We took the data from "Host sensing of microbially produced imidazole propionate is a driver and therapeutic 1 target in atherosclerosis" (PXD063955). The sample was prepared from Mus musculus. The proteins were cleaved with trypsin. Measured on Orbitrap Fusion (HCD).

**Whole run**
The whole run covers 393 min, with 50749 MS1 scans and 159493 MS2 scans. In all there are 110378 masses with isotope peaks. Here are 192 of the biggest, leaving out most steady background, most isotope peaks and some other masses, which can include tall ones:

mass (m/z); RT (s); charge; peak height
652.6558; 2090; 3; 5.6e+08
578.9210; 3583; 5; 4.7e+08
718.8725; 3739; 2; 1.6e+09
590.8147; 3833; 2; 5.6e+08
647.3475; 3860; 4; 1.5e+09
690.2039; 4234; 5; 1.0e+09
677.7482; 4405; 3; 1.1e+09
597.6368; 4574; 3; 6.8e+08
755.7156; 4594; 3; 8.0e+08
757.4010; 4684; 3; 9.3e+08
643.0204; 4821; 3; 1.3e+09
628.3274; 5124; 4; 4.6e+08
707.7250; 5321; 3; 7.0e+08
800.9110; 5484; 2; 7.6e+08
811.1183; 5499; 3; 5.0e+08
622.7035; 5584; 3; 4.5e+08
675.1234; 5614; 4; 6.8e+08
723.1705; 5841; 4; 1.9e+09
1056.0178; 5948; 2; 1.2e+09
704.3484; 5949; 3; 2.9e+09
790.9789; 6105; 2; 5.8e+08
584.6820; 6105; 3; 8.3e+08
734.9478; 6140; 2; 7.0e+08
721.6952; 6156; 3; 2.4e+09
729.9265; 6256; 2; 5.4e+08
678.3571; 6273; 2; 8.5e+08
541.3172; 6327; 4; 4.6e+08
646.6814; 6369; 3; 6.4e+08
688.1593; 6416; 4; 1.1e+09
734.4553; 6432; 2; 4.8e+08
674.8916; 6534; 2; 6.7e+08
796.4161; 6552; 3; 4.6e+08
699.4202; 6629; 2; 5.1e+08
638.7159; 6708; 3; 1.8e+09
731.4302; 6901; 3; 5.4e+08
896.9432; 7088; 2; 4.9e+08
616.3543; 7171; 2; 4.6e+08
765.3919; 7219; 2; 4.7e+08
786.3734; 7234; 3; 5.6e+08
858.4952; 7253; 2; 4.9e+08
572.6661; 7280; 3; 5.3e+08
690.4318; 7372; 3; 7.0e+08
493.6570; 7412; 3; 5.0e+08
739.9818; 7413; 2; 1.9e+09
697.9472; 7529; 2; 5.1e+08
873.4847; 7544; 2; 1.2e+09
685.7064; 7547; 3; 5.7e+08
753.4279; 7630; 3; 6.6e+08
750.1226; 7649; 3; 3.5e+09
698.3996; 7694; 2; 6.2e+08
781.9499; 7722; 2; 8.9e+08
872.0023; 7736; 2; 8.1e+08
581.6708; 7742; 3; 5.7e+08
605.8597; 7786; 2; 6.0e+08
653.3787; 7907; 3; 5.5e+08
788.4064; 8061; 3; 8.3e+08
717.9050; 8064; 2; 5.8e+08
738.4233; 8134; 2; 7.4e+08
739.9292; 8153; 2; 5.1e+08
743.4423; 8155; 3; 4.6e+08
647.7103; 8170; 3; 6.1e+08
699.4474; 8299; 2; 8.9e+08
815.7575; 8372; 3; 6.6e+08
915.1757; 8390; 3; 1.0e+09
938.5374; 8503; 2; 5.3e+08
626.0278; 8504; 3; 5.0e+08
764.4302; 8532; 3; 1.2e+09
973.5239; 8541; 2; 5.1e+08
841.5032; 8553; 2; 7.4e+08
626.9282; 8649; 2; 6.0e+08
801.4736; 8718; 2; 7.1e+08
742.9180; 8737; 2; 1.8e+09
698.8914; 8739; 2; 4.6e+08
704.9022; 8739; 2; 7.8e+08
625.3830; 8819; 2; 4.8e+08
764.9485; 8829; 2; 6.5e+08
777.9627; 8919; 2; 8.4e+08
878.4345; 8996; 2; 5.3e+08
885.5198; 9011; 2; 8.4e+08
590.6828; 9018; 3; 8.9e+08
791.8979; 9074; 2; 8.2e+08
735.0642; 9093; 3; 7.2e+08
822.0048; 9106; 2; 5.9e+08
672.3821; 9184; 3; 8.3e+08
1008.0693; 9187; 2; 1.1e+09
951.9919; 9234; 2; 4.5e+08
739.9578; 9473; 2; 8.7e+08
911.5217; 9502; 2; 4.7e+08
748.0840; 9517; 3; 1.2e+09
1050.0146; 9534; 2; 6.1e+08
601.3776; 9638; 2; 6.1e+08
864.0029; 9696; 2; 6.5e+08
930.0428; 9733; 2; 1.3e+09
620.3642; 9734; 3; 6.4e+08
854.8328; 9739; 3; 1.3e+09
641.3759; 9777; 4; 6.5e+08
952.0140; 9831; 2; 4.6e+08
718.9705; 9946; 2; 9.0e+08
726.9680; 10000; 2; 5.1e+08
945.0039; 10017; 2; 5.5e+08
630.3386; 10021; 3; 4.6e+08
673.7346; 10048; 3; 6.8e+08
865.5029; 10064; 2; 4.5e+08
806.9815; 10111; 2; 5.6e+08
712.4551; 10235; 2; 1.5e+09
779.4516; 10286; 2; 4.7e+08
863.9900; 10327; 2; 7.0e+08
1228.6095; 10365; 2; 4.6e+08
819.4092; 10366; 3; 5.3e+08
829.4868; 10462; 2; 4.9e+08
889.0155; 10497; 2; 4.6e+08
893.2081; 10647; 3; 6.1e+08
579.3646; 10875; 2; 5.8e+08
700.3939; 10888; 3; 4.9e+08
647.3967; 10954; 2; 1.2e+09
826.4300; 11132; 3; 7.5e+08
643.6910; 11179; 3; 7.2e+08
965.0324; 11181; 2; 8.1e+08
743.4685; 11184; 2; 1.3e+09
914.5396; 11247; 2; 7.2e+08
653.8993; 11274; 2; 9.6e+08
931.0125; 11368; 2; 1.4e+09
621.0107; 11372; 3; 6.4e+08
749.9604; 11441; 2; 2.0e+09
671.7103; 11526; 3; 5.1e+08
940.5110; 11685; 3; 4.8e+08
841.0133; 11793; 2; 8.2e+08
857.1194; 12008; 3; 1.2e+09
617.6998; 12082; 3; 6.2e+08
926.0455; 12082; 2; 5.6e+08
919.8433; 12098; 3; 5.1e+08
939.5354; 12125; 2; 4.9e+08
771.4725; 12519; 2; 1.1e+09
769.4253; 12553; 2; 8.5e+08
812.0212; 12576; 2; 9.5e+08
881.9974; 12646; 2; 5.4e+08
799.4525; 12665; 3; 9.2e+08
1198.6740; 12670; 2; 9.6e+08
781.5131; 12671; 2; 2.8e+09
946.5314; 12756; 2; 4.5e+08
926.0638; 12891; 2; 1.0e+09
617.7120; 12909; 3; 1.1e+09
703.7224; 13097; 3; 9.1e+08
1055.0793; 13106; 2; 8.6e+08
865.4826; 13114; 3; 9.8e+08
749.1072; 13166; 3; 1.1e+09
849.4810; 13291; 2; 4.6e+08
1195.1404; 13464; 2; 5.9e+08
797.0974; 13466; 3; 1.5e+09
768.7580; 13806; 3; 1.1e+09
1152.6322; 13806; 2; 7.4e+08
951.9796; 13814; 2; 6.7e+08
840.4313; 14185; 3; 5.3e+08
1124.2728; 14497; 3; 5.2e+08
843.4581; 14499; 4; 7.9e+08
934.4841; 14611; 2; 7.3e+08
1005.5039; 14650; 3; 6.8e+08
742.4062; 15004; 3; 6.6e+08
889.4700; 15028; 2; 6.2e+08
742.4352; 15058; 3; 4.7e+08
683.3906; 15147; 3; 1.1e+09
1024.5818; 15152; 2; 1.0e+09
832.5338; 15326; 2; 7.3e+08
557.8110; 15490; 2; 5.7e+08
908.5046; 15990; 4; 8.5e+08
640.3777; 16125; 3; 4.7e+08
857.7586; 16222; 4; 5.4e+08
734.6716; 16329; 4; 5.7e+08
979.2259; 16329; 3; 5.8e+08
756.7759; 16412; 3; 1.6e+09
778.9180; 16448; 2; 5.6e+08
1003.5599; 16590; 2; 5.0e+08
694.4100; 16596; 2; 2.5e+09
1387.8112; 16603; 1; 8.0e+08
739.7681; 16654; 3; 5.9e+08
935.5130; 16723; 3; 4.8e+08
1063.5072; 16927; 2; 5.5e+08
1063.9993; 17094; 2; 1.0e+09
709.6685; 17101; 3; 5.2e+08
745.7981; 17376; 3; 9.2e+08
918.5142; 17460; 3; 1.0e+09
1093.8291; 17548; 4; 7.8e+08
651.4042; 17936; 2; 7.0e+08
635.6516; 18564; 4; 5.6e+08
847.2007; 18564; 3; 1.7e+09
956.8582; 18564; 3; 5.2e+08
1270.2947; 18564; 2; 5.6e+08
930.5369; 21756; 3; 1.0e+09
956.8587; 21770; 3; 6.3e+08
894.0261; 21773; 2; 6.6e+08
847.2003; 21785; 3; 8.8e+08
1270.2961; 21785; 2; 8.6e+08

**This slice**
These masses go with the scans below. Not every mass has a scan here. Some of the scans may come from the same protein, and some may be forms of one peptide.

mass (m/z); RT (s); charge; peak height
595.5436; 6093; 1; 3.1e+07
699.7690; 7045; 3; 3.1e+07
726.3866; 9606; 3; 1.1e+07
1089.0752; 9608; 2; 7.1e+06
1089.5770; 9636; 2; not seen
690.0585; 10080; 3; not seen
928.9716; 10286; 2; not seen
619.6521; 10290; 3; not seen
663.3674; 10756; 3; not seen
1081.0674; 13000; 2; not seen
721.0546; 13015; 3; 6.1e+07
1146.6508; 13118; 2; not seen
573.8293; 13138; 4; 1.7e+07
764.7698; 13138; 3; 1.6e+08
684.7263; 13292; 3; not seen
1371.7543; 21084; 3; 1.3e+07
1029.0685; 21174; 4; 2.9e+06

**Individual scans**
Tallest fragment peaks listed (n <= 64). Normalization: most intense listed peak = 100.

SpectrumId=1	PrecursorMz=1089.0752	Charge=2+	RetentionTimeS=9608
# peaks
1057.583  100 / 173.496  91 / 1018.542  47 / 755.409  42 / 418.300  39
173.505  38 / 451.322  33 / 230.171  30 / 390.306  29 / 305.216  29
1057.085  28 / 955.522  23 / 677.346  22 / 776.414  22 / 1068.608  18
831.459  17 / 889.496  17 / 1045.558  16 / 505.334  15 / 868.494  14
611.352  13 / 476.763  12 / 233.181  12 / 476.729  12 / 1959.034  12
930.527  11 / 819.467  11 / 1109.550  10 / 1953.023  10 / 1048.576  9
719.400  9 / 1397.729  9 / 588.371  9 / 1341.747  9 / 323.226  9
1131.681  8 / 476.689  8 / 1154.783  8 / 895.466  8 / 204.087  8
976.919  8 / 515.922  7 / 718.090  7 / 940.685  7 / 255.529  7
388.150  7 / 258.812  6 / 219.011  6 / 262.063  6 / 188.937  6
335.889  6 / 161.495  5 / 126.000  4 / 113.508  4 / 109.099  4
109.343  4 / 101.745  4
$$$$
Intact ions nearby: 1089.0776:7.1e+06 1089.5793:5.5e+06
Top hit: [+304.2071]-ISM[+15.9949]QDVDLSLGSC[+57.0215]K[+304.2071] (99%)
Protein: AHNAK nucleoprotein (Ahnak, E9Q616)
Annotation:
  451.322 y1
  611.352 y2
  755.409 y4
  868.494 y5
  955.522 y6
  1068.608 y7
  1397.729 y10
  418.300 b1
  505.334 b2
  895.466 b5
  1109.550 b7
  588.371 b3-CH4SO
  831.459 b5-CH4SO
  930.527 b6-CH4SO
  1045.558 b7-CH4SO
  390.306 a1
  1057.085 precursor-CH4SO++
  305.216 cleaved tag

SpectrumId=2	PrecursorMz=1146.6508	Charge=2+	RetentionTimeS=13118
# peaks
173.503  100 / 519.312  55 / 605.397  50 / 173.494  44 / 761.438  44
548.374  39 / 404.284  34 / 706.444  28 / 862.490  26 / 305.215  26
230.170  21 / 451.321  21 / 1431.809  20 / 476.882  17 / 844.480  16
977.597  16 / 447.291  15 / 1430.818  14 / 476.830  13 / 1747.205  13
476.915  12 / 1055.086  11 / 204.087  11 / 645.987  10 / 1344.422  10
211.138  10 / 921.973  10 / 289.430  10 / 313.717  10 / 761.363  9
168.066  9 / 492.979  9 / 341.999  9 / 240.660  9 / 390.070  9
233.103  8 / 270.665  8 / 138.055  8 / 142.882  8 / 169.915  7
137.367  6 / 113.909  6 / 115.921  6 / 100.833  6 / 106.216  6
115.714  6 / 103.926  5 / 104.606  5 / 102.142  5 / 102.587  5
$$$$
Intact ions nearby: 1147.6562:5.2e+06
Top hit: [+304.2071]-VDIETPNLEGTLTGPK[+304.2071] (99%)
Protein: AHNAK nucleoprotein (Ahnak, E9Q616)
Annotation:
  451.321 y1
  548.374 y2
  605.397 y3
  706.444 y4
  977.597 y7
  1430.818 y11
  404.284 b1
  519.312 b2
  761.438 b4
  862.490 b5
  844.480 b5-H2O
  305.215 cleaved tag
  1431.809 y11 isotope

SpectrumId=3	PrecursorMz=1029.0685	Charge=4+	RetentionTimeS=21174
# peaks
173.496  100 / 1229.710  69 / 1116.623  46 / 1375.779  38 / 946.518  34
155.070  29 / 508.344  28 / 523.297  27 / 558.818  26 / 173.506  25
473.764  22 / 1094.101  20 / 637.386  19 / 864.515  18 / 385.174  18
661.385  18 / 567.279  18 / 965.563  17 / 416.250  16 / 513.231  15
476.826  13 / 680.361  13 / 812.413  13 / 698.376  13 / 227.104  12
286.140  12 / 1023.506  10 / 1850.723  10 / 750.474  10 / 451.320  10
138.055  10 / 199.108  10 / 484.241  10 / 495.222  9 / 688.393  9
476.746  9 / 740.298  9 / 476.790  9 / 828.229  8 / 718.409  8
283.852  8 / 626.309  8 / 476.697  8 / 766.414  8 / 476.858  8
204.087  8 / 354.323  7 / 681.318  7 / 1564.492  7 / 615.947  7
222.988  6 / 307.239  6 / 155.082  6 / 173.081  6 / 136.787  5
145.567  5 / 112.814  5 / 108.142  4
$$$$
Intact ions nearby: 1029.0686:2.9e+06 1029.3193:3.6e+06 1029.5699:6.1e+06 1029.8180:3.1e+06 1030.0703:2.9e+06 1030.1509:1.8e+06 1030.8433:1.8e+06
Top hit: [+304.2071]-GEGIGLDVALPTGEVTLPGVSGDVSLPEIATGGLEGK[+304.2071] (90%)
Protein: AHNAK nucleoprotein (Ahnak, E9Q616)
Annotation:
  451.320 y1
  508.344 y2
  637.386 y3
  750.474 y4
  864.515 y6
  965.563 y7
  1375.779 y11
  688.393 y11++
  1094.101 y20++
  661.385 b4
  718.409 b5
  946.518 b7
  1116.623 b9
  1229.710 b10
  286.140 int GLD
  385.174 int PTGE
  484.241 int PTGEV
  513.231 int PGVSGD

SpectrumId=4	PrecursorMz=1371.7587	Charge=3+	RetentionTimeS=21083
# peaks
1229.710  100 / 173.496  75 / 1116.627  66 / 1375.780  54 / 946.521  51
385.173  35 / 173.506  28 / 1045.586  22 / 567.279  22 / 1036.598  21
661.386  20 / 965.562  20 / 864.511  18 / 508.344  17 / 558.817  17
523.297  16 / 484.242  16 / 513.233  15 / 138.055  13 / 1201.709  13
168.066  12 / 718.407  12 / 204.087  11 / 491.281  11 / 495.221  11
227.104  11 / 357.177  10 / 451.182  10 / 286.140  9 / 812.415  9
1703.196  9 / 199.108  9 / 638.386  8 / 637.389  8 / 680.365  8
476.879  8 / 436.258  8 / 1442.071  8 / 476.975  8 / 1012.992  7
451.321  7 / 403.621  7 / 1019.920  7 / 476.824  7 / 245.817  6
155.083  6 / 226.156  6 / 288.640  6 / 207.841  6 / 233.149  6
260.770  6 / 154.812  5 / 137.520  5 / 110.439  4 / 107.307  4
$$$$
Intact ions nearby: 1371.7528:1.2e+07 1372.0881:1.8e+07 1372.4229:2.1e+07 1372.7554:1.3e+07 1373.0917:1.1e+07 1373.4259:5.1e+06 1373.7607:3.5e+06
Same neutral mass as scan 3, in a different charge state, but 2 min earlier. The peaks in common include that scan's b9, b10, y1, y2, y3, y6, y7 and y11.
Top hit: [+304.2071]-GEGIGLDVALPTGEVTLPGVSGDVSLPEIATGGLEGK[+304.2071] (90%)
Protein: AHNAK nucleoprotein (Ahnak, E9Q616)
Annotation:
  451.321 y1
  508.344 y2
  637.389 y3
  864.511 y6
  965.562 y7
  1036.598 y8
  1375.780 y11
  491.281 b2
  661.386 b4
  718.407 b5
  946.521 b7
  1045.586 b8
  1116.627 b9
  1229.710 b10
  1201.709 a10
  155.083 int PG
  199.108 int PT
  227.104 int PE
  286.140 int GLD
  357.177 int EGIG
  385.173 int PTGE
  484.242 int PTGEV
  513.233 int PGVSGD

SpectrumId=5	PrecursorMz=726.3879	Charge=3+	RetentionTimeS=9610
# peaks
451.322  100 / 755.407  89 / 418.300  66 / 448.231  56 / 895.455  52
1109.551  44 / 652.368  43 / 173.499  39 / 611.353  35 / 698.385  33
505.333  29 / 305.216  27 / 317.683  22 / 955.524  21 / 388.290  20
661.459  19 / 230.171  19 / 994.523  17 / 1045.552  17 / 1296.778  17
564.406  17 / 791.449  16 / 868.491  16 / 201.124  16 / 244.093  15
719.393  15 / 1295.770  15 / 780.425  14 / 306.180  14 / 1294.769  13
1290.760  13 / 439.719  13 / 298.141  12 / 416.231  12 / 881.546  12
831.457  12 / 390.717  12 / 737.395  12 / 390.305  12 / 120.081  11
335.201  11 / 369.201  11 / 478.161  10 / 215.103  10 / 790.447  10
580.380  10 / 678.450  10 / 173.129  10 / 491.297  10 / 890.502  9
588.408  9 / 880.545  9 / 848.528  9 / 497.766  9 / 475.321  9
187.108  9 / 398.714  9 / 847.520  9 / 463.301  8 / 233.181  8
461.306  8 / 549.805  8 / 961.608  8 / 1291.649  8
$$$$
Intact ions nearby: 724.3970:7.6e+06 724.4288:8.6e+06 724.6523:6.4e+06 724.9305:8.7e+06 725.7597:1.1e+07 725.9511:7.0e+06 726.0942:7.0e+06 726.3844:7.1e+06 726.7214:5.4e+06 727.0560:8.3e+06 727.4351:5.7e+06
Same neutral mass as scan 1, at another charge and at about the same time. Shared peaks include that scan's b2, b5, b7, y1, y2, y4, y5 and y6.
Top hit: [+304.2071]-ISM[+15.9949]QDVDLSLGSC[+57.0215]K[+304.2071] (99%)
Protein: AHNAK nucleoprotein (Ahnak, E9Q616)
Annotation:
  451.322 y1
  611.353 y2
  306.180 y2++
  698.385 y3
  755.407 y4
  868.491 y5
  955.524 y6
  418.300 b1
  505.333 b2
  652.368 b3
  780.425 b4
  895.455 b5
  994.523 b6
  1109.551 b7
  737.395 y4-H2O
  369.201 y4-H2O++
  831.457 b5-CH4SO
  1045.552 b7-CH4SO
  1291.649 b9-H2O
  390.305 a1
  173.129 int LS-CO
  187.108 int DV-CO
  201.124 int LS
  215.103 int DV
  244.093 int QD
  478.161 int SM[+15.9949]QD
  305.216 cleaved tag

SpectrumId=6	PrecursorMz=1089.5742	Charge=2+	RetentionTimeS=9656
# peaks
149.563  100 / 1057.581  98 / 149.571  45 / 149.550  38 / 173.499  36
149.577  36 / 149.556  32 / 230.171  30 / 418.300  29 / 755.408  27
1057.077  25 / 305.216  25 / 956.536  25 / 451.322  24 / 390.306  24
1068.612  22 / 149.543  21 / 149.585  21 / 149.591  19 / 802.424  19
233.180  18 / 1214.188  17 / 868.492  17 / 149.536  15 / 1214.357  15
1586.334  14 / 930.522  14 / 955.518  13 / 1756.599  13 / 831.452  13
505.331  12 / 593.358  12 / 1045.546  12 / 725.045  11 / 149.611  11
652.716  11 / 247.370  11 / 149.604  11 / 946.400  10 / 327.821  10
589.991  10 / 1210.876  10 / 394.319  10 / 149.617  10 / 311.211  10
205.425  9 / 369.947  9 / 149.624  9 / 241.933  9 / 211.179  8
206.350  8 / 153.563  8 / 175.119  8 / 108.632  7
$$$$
Top hit: [+304.2071]-ISM[+15.9949]QDVDLSLGSC[+57.0215]K[+304.2071] via the M+1 peak (98%)
Protein: AHNAK nucleoprotein (Ahnak, E9Q616)
Annotation:
  451.322 y1
  755.408 y4
  868.492 y5
  955.518 y6
  1068.612 y7
  418.300 b1
  505.331 b2
  831.452 b5-CH4SO
  930.522 b6-CH4SO
  1045.546 b7-CH4SO
  390.306 a1
  1057.077 precursor-CH4SO++
  305.216 cleaved tag
  1057.581 precursor-CH4SO++ isotope

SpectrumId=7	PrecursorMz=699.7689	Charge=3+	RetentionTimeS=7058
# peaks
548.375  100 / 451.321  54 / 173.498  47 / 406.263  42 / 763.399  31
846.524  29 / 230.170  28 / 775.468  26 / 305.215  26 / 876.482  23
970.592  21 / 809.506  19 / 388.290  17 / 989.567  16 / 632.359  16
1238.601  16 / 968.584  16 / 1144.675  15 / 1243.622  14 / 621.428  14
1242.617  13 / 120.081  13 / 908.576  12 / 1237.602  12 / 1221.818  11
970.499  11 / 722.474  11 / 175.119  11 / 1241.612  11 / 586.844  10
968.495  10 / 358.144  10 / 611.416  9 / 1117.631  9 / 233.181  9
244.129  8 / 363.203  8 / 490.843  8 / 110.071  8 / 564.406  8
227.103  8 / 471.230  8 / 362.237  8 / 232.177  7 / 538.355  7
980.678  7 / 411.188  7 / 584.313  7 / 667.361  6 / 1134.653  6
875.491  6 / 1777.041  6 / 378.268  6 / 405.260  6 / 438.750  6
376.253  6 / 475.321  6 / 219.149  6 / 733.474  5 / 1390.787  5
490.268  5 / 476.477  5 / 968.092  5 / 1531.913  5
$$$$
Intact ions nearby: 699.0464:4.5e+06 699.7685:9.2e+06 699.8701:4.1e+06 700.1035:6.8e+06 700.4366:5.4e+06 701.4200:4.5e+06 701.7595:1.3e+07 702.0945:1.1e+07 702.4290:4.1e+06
Top hit: [+304.2071]-TPEMIIQK[+304.2071]PK[+304.2071] (99%)
Protein: AHNAK nucleoprotein (Ahnak, E9Q616)
Annotation:
  451.321 y1
  548.375 y2
  980.678 y3
  490.843 y3++
  1221.818 y5
  611.416 y5++
  733.474 y7++
  846.524 y9++
  406.263 b1
  632.359 b3
  763.399 b4
  876.482 b5
  989.567 b6
  1117.631 b7
  775.468 b8++
  1531.913 b8-H2O
  378.268 a1
  475.321 a2
  227.103 int PE
  358.144 int PEM
  471.230 int PEMI
  584.313 int PEMII
  305.215 cleaved tag

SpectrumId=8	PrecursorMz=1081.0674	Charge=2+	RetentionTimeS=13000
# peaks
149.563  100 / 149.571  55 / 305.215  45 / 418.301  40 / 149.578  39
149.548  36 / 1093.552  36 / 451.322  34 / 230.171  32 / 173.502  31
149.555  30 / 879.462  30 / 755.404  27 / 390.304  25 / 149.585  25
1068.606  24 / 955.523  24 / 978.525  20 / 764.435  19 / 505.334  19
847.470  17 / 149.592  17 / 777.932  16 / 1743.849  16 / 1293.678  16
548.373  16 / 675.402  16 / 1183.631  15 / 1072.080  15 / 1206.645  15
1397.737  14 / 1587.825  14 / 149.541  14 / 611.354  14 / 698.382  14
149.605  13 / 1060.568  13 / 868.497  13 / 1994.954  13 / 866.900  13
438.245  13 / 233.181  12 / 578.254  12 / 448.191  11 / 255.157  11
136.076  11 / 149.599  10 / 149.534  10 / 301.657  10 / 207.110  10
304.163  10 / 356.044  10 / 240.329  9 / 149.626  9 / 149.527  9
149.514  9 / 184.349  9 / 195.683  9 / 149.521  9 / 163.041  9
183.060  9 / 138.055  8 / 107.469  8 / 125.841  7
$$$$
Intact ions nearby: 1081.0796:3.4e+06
Compared with scan 1, the neutral mass is about 16.02 Da lighter. Shared peaks include that scan's b2, y1, y2, y4, y5, y6, y7 and y10. Moved by the same mass: scan 1's b5 to 879.462, b7 to 1093.552.
Top hit: [+304.2071]-ISMQDVDLSLGSC[+57.0215]K[+304.2071] (90%)
Protein: AHNAK nucleoprotein (Ahnak, E9Q616)
Annotation:
  451.322 y1
  611.354 y2
  698.382 y3
  755.404 y4
  868.497 y5
  955.523 y6
  1068.606 y7
  1183.631 y8
  1397.737 y10
  1743.849 y13
  418.301 b1
  505.334 b2
  764.435 b4
  879.462 b5
  978.525 b6
  1093.552 b7
  1206.645 b8
  1293.678 b9
  390.304 a1
  1072.080 precursor-H2O++
  305.215 cleaved tag

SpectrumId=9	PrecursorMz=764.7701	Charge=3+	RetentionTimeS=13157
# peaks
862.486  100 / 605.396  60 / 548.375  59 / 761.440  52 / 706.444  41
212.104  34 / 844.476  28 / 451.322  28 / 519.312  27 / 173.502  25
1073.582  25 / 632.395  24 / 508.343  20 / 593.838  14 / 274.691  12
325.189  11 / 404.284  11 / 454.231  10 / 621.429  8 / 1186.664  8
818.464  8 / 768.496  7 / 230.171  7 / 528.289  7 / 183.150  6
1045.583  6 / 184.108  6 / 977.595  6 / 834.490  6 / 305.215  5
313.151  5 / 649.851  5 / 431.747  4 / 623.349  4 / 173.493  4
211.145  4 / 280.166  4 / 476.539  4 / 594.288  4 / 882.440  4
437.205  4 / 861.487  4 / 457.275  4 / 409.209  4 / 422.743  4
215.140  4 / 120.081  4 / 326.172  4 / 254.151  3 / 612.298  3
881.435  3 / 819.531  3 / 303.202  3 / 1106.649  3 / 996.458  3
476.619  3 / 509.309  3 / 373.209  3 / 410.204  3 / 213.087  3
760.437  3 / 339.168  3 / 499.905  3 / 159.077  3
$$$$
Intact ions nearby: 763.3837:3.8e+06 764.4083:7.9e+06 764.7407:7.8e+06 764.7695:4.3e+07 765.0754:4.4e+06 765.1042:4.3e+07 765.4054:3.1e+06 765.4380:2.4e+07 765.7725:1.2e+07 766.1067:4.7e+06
Same neutral mass as scan 2, in a different charge state. The peaks in common include scan 2's b2, b4, b5, y1, y2, y3, y4 and y7.
Top hit: [+304.2071]-VDIETPNLEGTLTGPK[+304.2071] (99%)
Protein: AHNAK nucleoprotein (Ahnak, E9Q616)
Annotation:
  451.322 y1
  548.375 y2
  274.691 y2++
  605.396 y3
  303.202 y3++
  706.444 y4
  819.531 y5
  977.595 y7
  1106.649 y8
  404.284 b1
  519.312 b2
  632.395 b3
  761.440 b4
  862.486 b5
  1073.582 b7
  1186.664 b8
  844.476 b5-H2O
  834.490 a5
  1045.583 a7
  159.077 int GT
  184.108 int PN-CO
  212.104 int PN
  215.140 int TL
  313.151 int TPN
  325.189 int PNL
  373.209 int GTLT
  454.231 int PNLE
  612.298 int PNLEGT
  305.215 cleaved tag
Likely interfering peptide: [+304.2071]-GFNEEDTDTPLFIGK[+304.2071]/3 at m/z 764.41, with y2 508.343, b2 509.309, y3 621.429, b3 623.349, y4 768.496, b5 881.435, b6 996.458

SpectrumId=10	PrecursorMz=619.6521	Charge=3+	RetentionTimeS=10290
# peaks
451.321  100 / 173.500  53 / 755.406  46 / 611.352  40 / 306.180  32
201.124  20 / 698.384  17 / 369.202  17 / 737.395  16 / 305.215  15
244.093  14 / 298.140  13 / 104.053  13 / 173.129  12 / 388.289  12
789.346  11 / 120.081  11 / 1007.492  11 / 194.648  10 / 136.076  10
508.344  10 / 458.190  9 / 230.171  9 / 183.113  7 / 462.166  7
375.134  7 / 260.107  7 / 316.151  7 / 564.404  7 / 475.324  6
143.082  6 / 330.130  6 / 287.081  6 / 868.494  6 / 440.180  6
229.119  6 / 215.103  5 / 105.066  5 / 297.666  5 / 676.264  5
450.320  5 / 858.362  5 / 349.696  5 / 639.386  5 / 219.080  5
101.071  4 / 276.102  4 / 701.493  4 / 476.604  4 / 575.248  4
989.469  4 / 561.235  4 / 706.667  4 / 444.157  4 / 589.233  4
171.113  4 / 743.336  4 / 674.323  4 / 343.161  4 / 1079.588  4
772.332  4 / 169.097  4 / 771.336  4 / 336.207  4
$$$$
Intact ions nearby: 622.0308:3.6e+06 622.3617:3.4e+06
Against scan 8, the neutral mass is about 304.19 Da lighter. Recurring here: that scan's y1, y2, y3, y4 and y5. Shifted by that mass: scan 8's b6 to 674.323.
Top hit: ISMQDVDLSLGSC[+57.0215]K[+304.2071] (99%)
Protein: AHNAK nucleoprotein (Ahnak, E9Q616)
Annotation:
  451.321 y1
  611.352 y2
  306.180 y2++
  698.384 y3
  349.696 y3++
  755.406 y4
  868.494 y5
  201.124 b2
  575.248 b5
  674.323 b6
  789.346 b7
  989.469 b9
  297.666 y2-NH3++
  737.395 y4-H2O
  369.202 y4-H2O++
  183.113 b2-H2O
  771.336 b7-H2O
  173.129 a2
  171.113 int LG
  215.103 int DV
  219.080 int SM
  229.119 int DL
  244.093 int QD
  260.107 int MQ
  298.140 int DLS-H2O
  316.151 int DLS
  330.130 int DVD
  343.161 int QDV
  375.134 int MQD
  458.190 int QDVD
  462.166 int SMQD
  101.071 imm(Q)
  104.053 imm(M)
  305.215 cleaved tag

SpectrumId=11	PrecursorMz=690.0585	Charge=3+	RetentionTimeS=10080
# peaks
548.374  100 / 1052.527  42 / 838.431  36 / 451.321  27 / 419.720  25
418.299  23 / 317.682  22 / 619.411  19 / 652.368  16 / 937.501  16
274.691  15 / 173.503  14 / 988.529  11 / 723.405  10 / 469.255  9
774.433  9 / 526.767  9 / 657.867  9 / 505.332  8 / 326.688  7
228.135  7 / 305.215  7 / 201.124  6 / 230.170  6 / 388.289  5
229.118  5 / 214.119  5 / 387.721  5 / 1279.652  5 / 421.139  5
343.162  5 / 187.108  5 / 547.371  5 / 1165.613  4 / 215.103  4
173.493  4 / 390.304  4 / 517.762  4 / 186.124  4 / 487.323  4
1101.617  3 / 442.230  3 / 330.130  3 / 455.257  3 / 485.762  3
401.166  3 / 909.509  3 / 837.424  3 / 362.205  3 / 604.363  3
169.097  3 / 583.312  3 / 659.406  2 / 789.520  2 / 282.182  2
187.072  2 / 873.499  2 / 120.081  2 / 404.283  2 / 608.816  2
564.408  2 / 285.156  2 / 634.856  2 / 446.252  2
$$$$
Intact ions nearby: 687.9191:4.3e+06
Top hit: [+304.2071]-ISM[+15.9949]ADVDLNVAAPK[+304.2071] (99%)
Protein: AHNAK nucleoprotein (Ahnak, E9Q616)
Annotation:
  451.321 y1
  548.374 y2
  274.691 y2++
  619.411 y3
  789.520 y5
  418.299 b1
  505.332 b2
  652.368 b3
  723.405 b4
  838.431 b5
  937.501 b6
  1052.527 b7
  1165.613 b8
  1279.652 b9
  487.323 b2-H2O
  659.406 b4-CH4SO
  774.433 b5-CH4SO
  873.499 b6-CH4SO
  988.529 b7-CH4SO
  1101.617 b8-CH4SO
  390.304 a1
  909.509 a6
  169.097 int AP
  186.124 int NV-CO
  187.072 int AD
  187.108 int DV-CO
  201.124 int DL-CO
  214.119 int NV
  215.103 int DV
  228.135 int LN
  229.118 int DL
  285.156 int NVA
  330.130 int DVD
  343.162 int DLN
  401.166 int ADVD
  421.139 int SM[+15.9949]AD
  442.230 int VDLN
  305.215 cleaved tag

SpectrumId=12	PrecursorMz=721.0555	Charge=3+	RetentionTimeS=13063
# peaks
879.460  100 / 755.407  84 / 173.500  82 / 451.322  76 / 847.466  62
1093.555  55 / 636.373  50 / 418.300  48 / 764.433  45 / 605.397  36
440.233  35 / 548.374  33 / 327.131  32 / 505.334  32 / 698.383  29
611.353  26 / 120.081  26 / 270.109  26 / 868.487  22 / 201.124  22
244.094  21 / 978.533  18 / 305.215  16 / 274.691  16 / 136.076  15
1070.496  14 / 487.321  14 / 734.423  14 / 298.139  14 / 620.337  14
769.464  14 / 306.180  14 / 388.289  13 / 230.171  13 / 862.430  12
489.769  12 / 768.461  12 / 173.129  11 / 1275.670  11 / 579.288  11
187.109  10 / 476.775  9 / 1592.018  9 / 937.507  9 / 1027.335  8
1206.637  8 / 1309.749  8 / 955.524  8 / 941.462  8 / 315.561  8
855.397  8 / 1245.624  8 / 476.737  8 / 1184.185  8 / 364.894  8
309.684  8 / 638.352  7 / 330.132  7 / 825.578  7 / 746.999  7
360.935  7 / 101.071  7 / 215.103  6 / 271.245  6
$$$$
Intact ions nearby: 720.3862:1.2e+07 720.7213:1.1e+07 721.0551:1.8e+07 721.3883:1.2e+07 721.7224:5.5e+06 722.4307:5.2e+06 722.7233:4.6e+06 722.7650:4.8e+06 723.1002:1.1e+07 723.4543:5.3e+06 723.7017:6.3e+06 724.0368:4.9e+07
Same neutral mass as scan 8, in a different charge state. Shared peaks include scan 8's b7, b8, y1, y2, y3, y4, y5 and y6.
Top hit: [+304.2071]-ISMQDVDLSLGSC[+57.0215]K[+304.2071] (99%)
Protein: AHNAK nucleoprotein (Ahnak, E9Q616)
Annotation:
  451.322 y1
  611.353 y2
  306.180 y2++
  698.383 y3
  755.407 y4
  868.487 y5
  955.524 y6
  418.300 b1
  505.334 b2
  636.373 b3
  764.433 b4
  879.460 b5
  978.533 b6
  1093.555 b7
  1206.637 b8
  937.507 y6-H2O
  487.321 b2-H2O
  862.430 b5-NH3
  1275.670 b9-H2O
  173.129 int LS-CO
  187.109 int DV-CO
  201.124 int LS
  215.103 int DV
  244.094 int QD
  330.132 int DVD
  101.071 imm(Q)
  305.215 cleaved tag

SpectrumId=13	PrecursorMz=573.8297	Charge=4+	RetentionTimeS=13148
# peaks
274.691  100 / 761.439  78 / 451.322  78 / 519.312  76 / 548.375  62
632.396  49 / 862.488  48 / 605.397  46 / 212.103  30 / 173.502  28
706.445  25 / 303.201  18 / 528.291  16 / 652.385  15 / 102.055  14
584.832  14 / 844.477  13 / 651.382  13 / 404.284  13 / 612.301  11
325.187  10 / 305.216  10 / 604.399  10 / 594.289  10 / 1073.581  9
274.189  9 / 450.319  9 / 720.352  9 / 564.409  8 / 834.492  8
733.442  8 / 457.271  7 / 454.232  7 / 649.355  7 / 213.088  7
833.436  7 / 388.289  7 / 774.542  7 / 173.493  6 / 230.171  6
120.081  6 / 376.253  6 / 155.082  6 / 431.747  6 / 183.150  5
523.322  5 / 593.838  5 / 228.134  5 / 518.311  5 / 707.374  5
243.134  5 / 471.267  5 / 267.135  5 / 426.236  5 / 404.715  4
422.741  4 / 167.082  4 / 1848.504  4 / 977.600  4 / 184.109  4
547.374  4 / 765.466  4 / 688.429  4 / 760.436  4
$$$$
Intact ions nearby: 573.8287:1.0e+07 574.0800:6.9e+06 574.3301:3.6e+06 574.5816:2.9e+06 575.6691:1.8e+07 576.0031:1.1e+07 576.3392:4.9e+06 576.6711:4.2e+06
Same neutral mass as scan 9, at another charge and at about the same time. Recurring here: that scan's b7, y1, y2, y2++, y3, y3++, y4 and y7.
Top hit: [+304.2071]-VDIETPNLEGTLTGPK[+304.2071] (99%)
Protein: AHNAK nucleoprotein (Ahnak, E9Q616)
Annotation:
  451.322 y1
  548.375 y2
  274.691 y2++
  605.397 y3
  303.201 y3++
  706.445 y4
  977.600 y7
  404.284 b1
  519.312 b2
  632.396 b3
  761.439 b4
  862.488 b5
  1073.581 b7
  688.429 y4-H2O
  844.477 b5-H2O
  604.399 a3
  733.442 a4
  834.492 a5
  155.082 int GP
  184.109 int PN-CO
  212.103 int PN
  228.134 int NL
  243.134 int IE
  325.187 int PNL
  426.236 int TPNL
  454.232 int PNLE
  612.301 int PNLEGT
  102.055 imm(E)
  305.216 cleaved tag

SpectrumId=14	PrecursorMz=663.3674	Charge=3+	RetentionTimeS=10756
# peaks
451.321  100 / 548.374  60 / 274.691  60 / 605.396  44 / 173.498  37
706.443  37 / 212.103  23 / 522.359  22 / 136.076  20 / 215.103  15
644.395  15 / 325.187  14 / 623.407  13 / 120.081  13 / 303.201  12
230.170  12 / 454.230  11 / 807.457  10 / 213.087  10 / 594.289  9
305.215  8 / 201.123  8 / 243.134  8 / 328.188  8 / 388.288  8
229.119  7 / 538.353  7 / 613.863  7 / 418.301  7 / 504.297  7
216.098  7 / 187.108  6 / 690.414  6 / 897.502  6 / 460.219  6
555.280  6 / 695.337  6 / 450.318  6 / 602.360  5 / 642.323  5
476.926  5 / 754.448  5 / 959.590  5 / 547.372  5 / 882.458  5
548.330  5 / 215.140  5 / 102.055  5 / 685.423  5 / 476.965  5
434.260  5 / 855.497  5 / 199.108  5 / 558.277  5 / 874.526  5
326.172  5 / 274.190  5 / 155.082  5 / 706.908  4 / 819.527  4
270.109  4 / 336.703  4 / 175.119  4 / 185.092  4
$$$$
Relative to scan 2, the neutral mass is about 304.21 Da lighter. Recurring here: scan 2's y1, y2, y3 and y4. Shifted by that mass: that scan's b2 to 215.103, b5 to 558.277.
Top hit: VDIETPNLEGTLTGPK[+304.2071] (99%)
Protein: AHNAK nucleoprotein (Ahnak, E9Q616)
Annotation:
  451.321 y1
  548.374 y2
  274.691 y2++
  605.396 y3
  303.201 y3++
  706.443 y4
  819.527 y5
  215.103 b2
  328.188 b3
  558.277 b5
  882.458 b8
  959.590 y7-H2O
  706.908 y11-H2O++
  187.108 a2
  155.082 int GP
  199.108 int TP
  201.123 int DI-CO
  212.103 int PN
  215.140 int TL
  229.119 int DI
  243.134 int IE
  325.187 int PNL
  454.230 int PNLE
  102.055 imm(E)
  305.215 cleaved tag

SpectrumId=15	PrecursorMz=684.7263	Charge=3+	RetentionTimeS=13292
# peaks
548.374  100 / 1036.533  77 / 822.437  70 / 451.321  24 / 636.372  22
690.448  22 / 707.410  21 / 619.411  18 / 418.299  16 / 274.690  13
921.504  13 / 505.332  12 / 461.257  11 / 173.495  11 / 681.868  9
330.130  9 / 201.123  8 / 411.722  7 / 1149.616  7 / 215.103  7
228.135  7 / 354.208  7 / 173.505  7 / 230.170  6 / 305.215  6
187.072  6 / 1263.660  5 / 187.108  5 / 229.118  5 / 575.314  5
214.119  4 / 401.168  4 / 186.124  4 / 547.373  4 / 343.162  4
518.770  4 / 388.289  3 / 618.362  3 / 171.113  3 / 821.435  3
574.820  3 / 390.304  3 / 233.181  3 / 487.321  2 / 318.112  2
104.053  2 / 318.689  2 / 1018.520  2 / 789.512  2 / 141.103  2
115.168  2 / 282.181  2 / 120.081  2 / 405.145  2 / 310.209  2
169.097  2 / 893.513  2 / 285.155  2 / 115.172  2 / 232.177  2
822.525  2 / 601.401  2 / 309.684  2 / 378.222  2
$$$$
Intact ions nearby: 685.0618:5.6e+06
Against scan 11, this peptide measures about 16.00 Da lighter. Shared peaks include scan 11's b1, b2, y1, y2, y2++, y3 and y5. Moved by the same mass: that scan's b3 to 636.372, b4 to 707.410, b5 to 822.437, b6 to 921.504, b7 to 1036.533.
Top hit: [+304.2071]-ISMADVDLNVAAPK[+304.2071] (99%)
Protein: AHNAK nucleoprotein (Ahnak, E9Q616)
Annotation:
  451.321 y1
  548.374 y2
  274.690 y2++
  619.411 y3
  310.209 y3++
  690.448 y4
  789.512 y5
  418.299 b1
  505.332 b2
  636.372 b3
  707.410 b4
  822.437 b5
  921.504 b6
  1036.533 b7
  1149.616 b8
  1263.660 b9
  601.401 y3-H2O
  487.321 b2-H2O
  618.362 b3-H2O
  1018.520 b7-H2O
  390.304 a1
  893.513 a6
  141.103 int AP-CO
  169.097 int AP
  171.113 int VA
  186.124 int NV-CO
  187.072 int AD
  187.108 int DV-CO
  201.123 int DL-CO
  214.119 int NV
  215.103 int DV
  228.135 int LN
  229.118 int DL
  285.155 int NVA
  318.112 int MAD
  330.130 int DVD
  343.162 int DLN
  401.168 int ADVD
  405.145 int SMAD
  104.053 imm(M)
  305.215 cleaved tag

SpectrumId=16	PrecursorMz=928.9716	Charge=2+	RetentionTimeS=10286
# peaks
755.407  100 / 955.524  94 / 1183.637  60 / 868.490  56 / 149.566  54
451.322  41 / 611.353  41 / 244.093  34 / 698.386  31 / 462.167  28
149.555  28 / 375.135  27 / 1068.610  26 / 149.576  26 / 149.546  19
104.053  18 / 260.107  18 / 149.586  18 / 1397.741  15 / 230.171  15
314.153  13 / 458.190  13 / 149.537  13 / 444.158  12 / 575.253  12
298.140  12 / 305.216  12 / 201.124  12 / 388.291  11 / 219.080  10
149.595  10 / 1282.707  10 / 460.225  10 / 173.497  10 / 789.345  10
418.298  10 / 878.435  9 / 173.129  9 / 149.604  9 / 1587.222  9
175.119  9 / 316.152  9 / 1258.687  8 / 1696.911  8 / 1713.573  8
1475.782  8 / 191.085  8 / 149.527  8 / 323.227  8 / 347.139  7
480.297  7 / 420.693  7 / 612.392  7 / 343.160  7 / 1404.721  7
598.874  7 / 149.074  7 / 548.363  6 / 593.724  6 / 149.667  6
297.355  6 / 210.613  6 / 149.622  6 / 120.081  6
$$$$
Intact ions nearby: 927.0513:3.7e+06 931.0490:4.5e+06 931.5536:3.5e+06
The same neutral mass as scan 10, in a different charge state and at about the same time. Shared peaks include scan 10's b2, b5, b7, y1, y2, y3, y4 and y5.
Top hit: ISMQDVDLSLGSC[+57.0215]K[+304.2071] (99%)
Protein: AHNAK nucleoprotein (Ahnak, E9Q616)
Annotation:
  451.322 y1
  611.353 y2
  698.386 y3
  755.407 y4
  868.490 y5
  955.524 y6
  1068.610 y7
  1183.637 y8
  1282.707 y9
  1397.741 y10
  201.124 b2
  460.225 b4
  575.253 b5
  789.345 b7
  314.153 b3-H2O
  173.129 a2
  191.085 int SM-CO
  219.080 int SM
  244.093 int QD
  260.107 int MQ
  298.140 int DLS-H2O
  316.152 int DLS
  347.139 int SMQ
  375.135 int MQD
  458.190 int QDVD
  462.167 int SMQD
  104.053 imm(M)
  305.216 cleaved tag

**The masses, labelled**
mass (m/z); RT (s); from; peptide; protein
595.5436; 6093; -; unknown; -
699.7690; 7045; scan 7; [+304.2071]-TPEMIIQK[+304.2071]PK[+304.2071]; Ahnak
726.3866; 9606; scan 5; [+304.2071]-ISM[+15.9949]QDVDLSLGSC[+57.0215]K[+304.2071]; Ahnak
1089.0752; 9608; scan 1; [+304.2071]-ISM[+15.9949]QDVDLSLGSC[+57.0215]K[+304.2071]; Ahnak
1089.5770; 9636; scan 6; [+304.2071]-ISM[+15.9949]QDVDLSLGSC[+57.0215]K[+304.2071] via the M+1 peak; Ahnak
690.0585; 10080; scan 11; [+304.2071]-ISM[+15.9949]ADVDLNVAAPK[+304.2071]; Ahnak
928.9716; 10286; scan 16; ISMQDVDLSLGSC[+57.0215]K[+304.2071]; Ahnak
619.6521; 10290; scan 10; ISMQDVDLSLGSC[+57.0215]K[+304.2071]; Ahnak
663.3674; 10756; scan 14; VDIETPNLEGTLTGPK[+304.2071]; Ahnak
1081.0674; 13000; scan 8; [+304.2071]-ISMQDVDLSLGSC[+57.0215]K[+304.2071]; Ahnak
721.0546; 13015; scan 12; [+304.2071]-ISMQDVDLSLGSC[+57.0215]K[+304.2071]; Ahnak
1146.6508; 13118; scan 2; [+304.2071]-VDIETPNLEGTLTGPK[+304.2071]; Ahnak
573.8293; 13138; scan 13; [+304.2071]-VDIETPNLEGTLTGPK[+304.2071]; Ahnak
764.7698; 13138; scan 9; [+304.2071]-VDIETPNLEGTLTGPK[+304.2071]; Ahnak
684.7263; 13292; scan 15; [+304.2071]-ISMADVDLNVAAPK[+304.2071]; Ahnak
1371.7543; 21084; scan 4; [+304.2071]-GEGIGLDVALPTGEVTLPGVSGDVSLPEIATGGLEGK[+304.2071]; Ahnak
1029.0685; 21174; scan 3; [+304.2071]-GEGIGLDVALPTGEVTLPGVSGDVSLPEIATGGLEGK[+304.2071]; Ahnak

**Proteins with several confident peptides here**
- Scans 1, 2, 3, 4, 5, 6, 7, 8, 9, 10, 11, 12, 13, 14, 15 and 16: 5 peptides of AHNAK nucleoprotein (Ahnak, E9Q616). These scans cover residues 452-488, 496-519, 547-562 and 575-588 of its 5656 residues.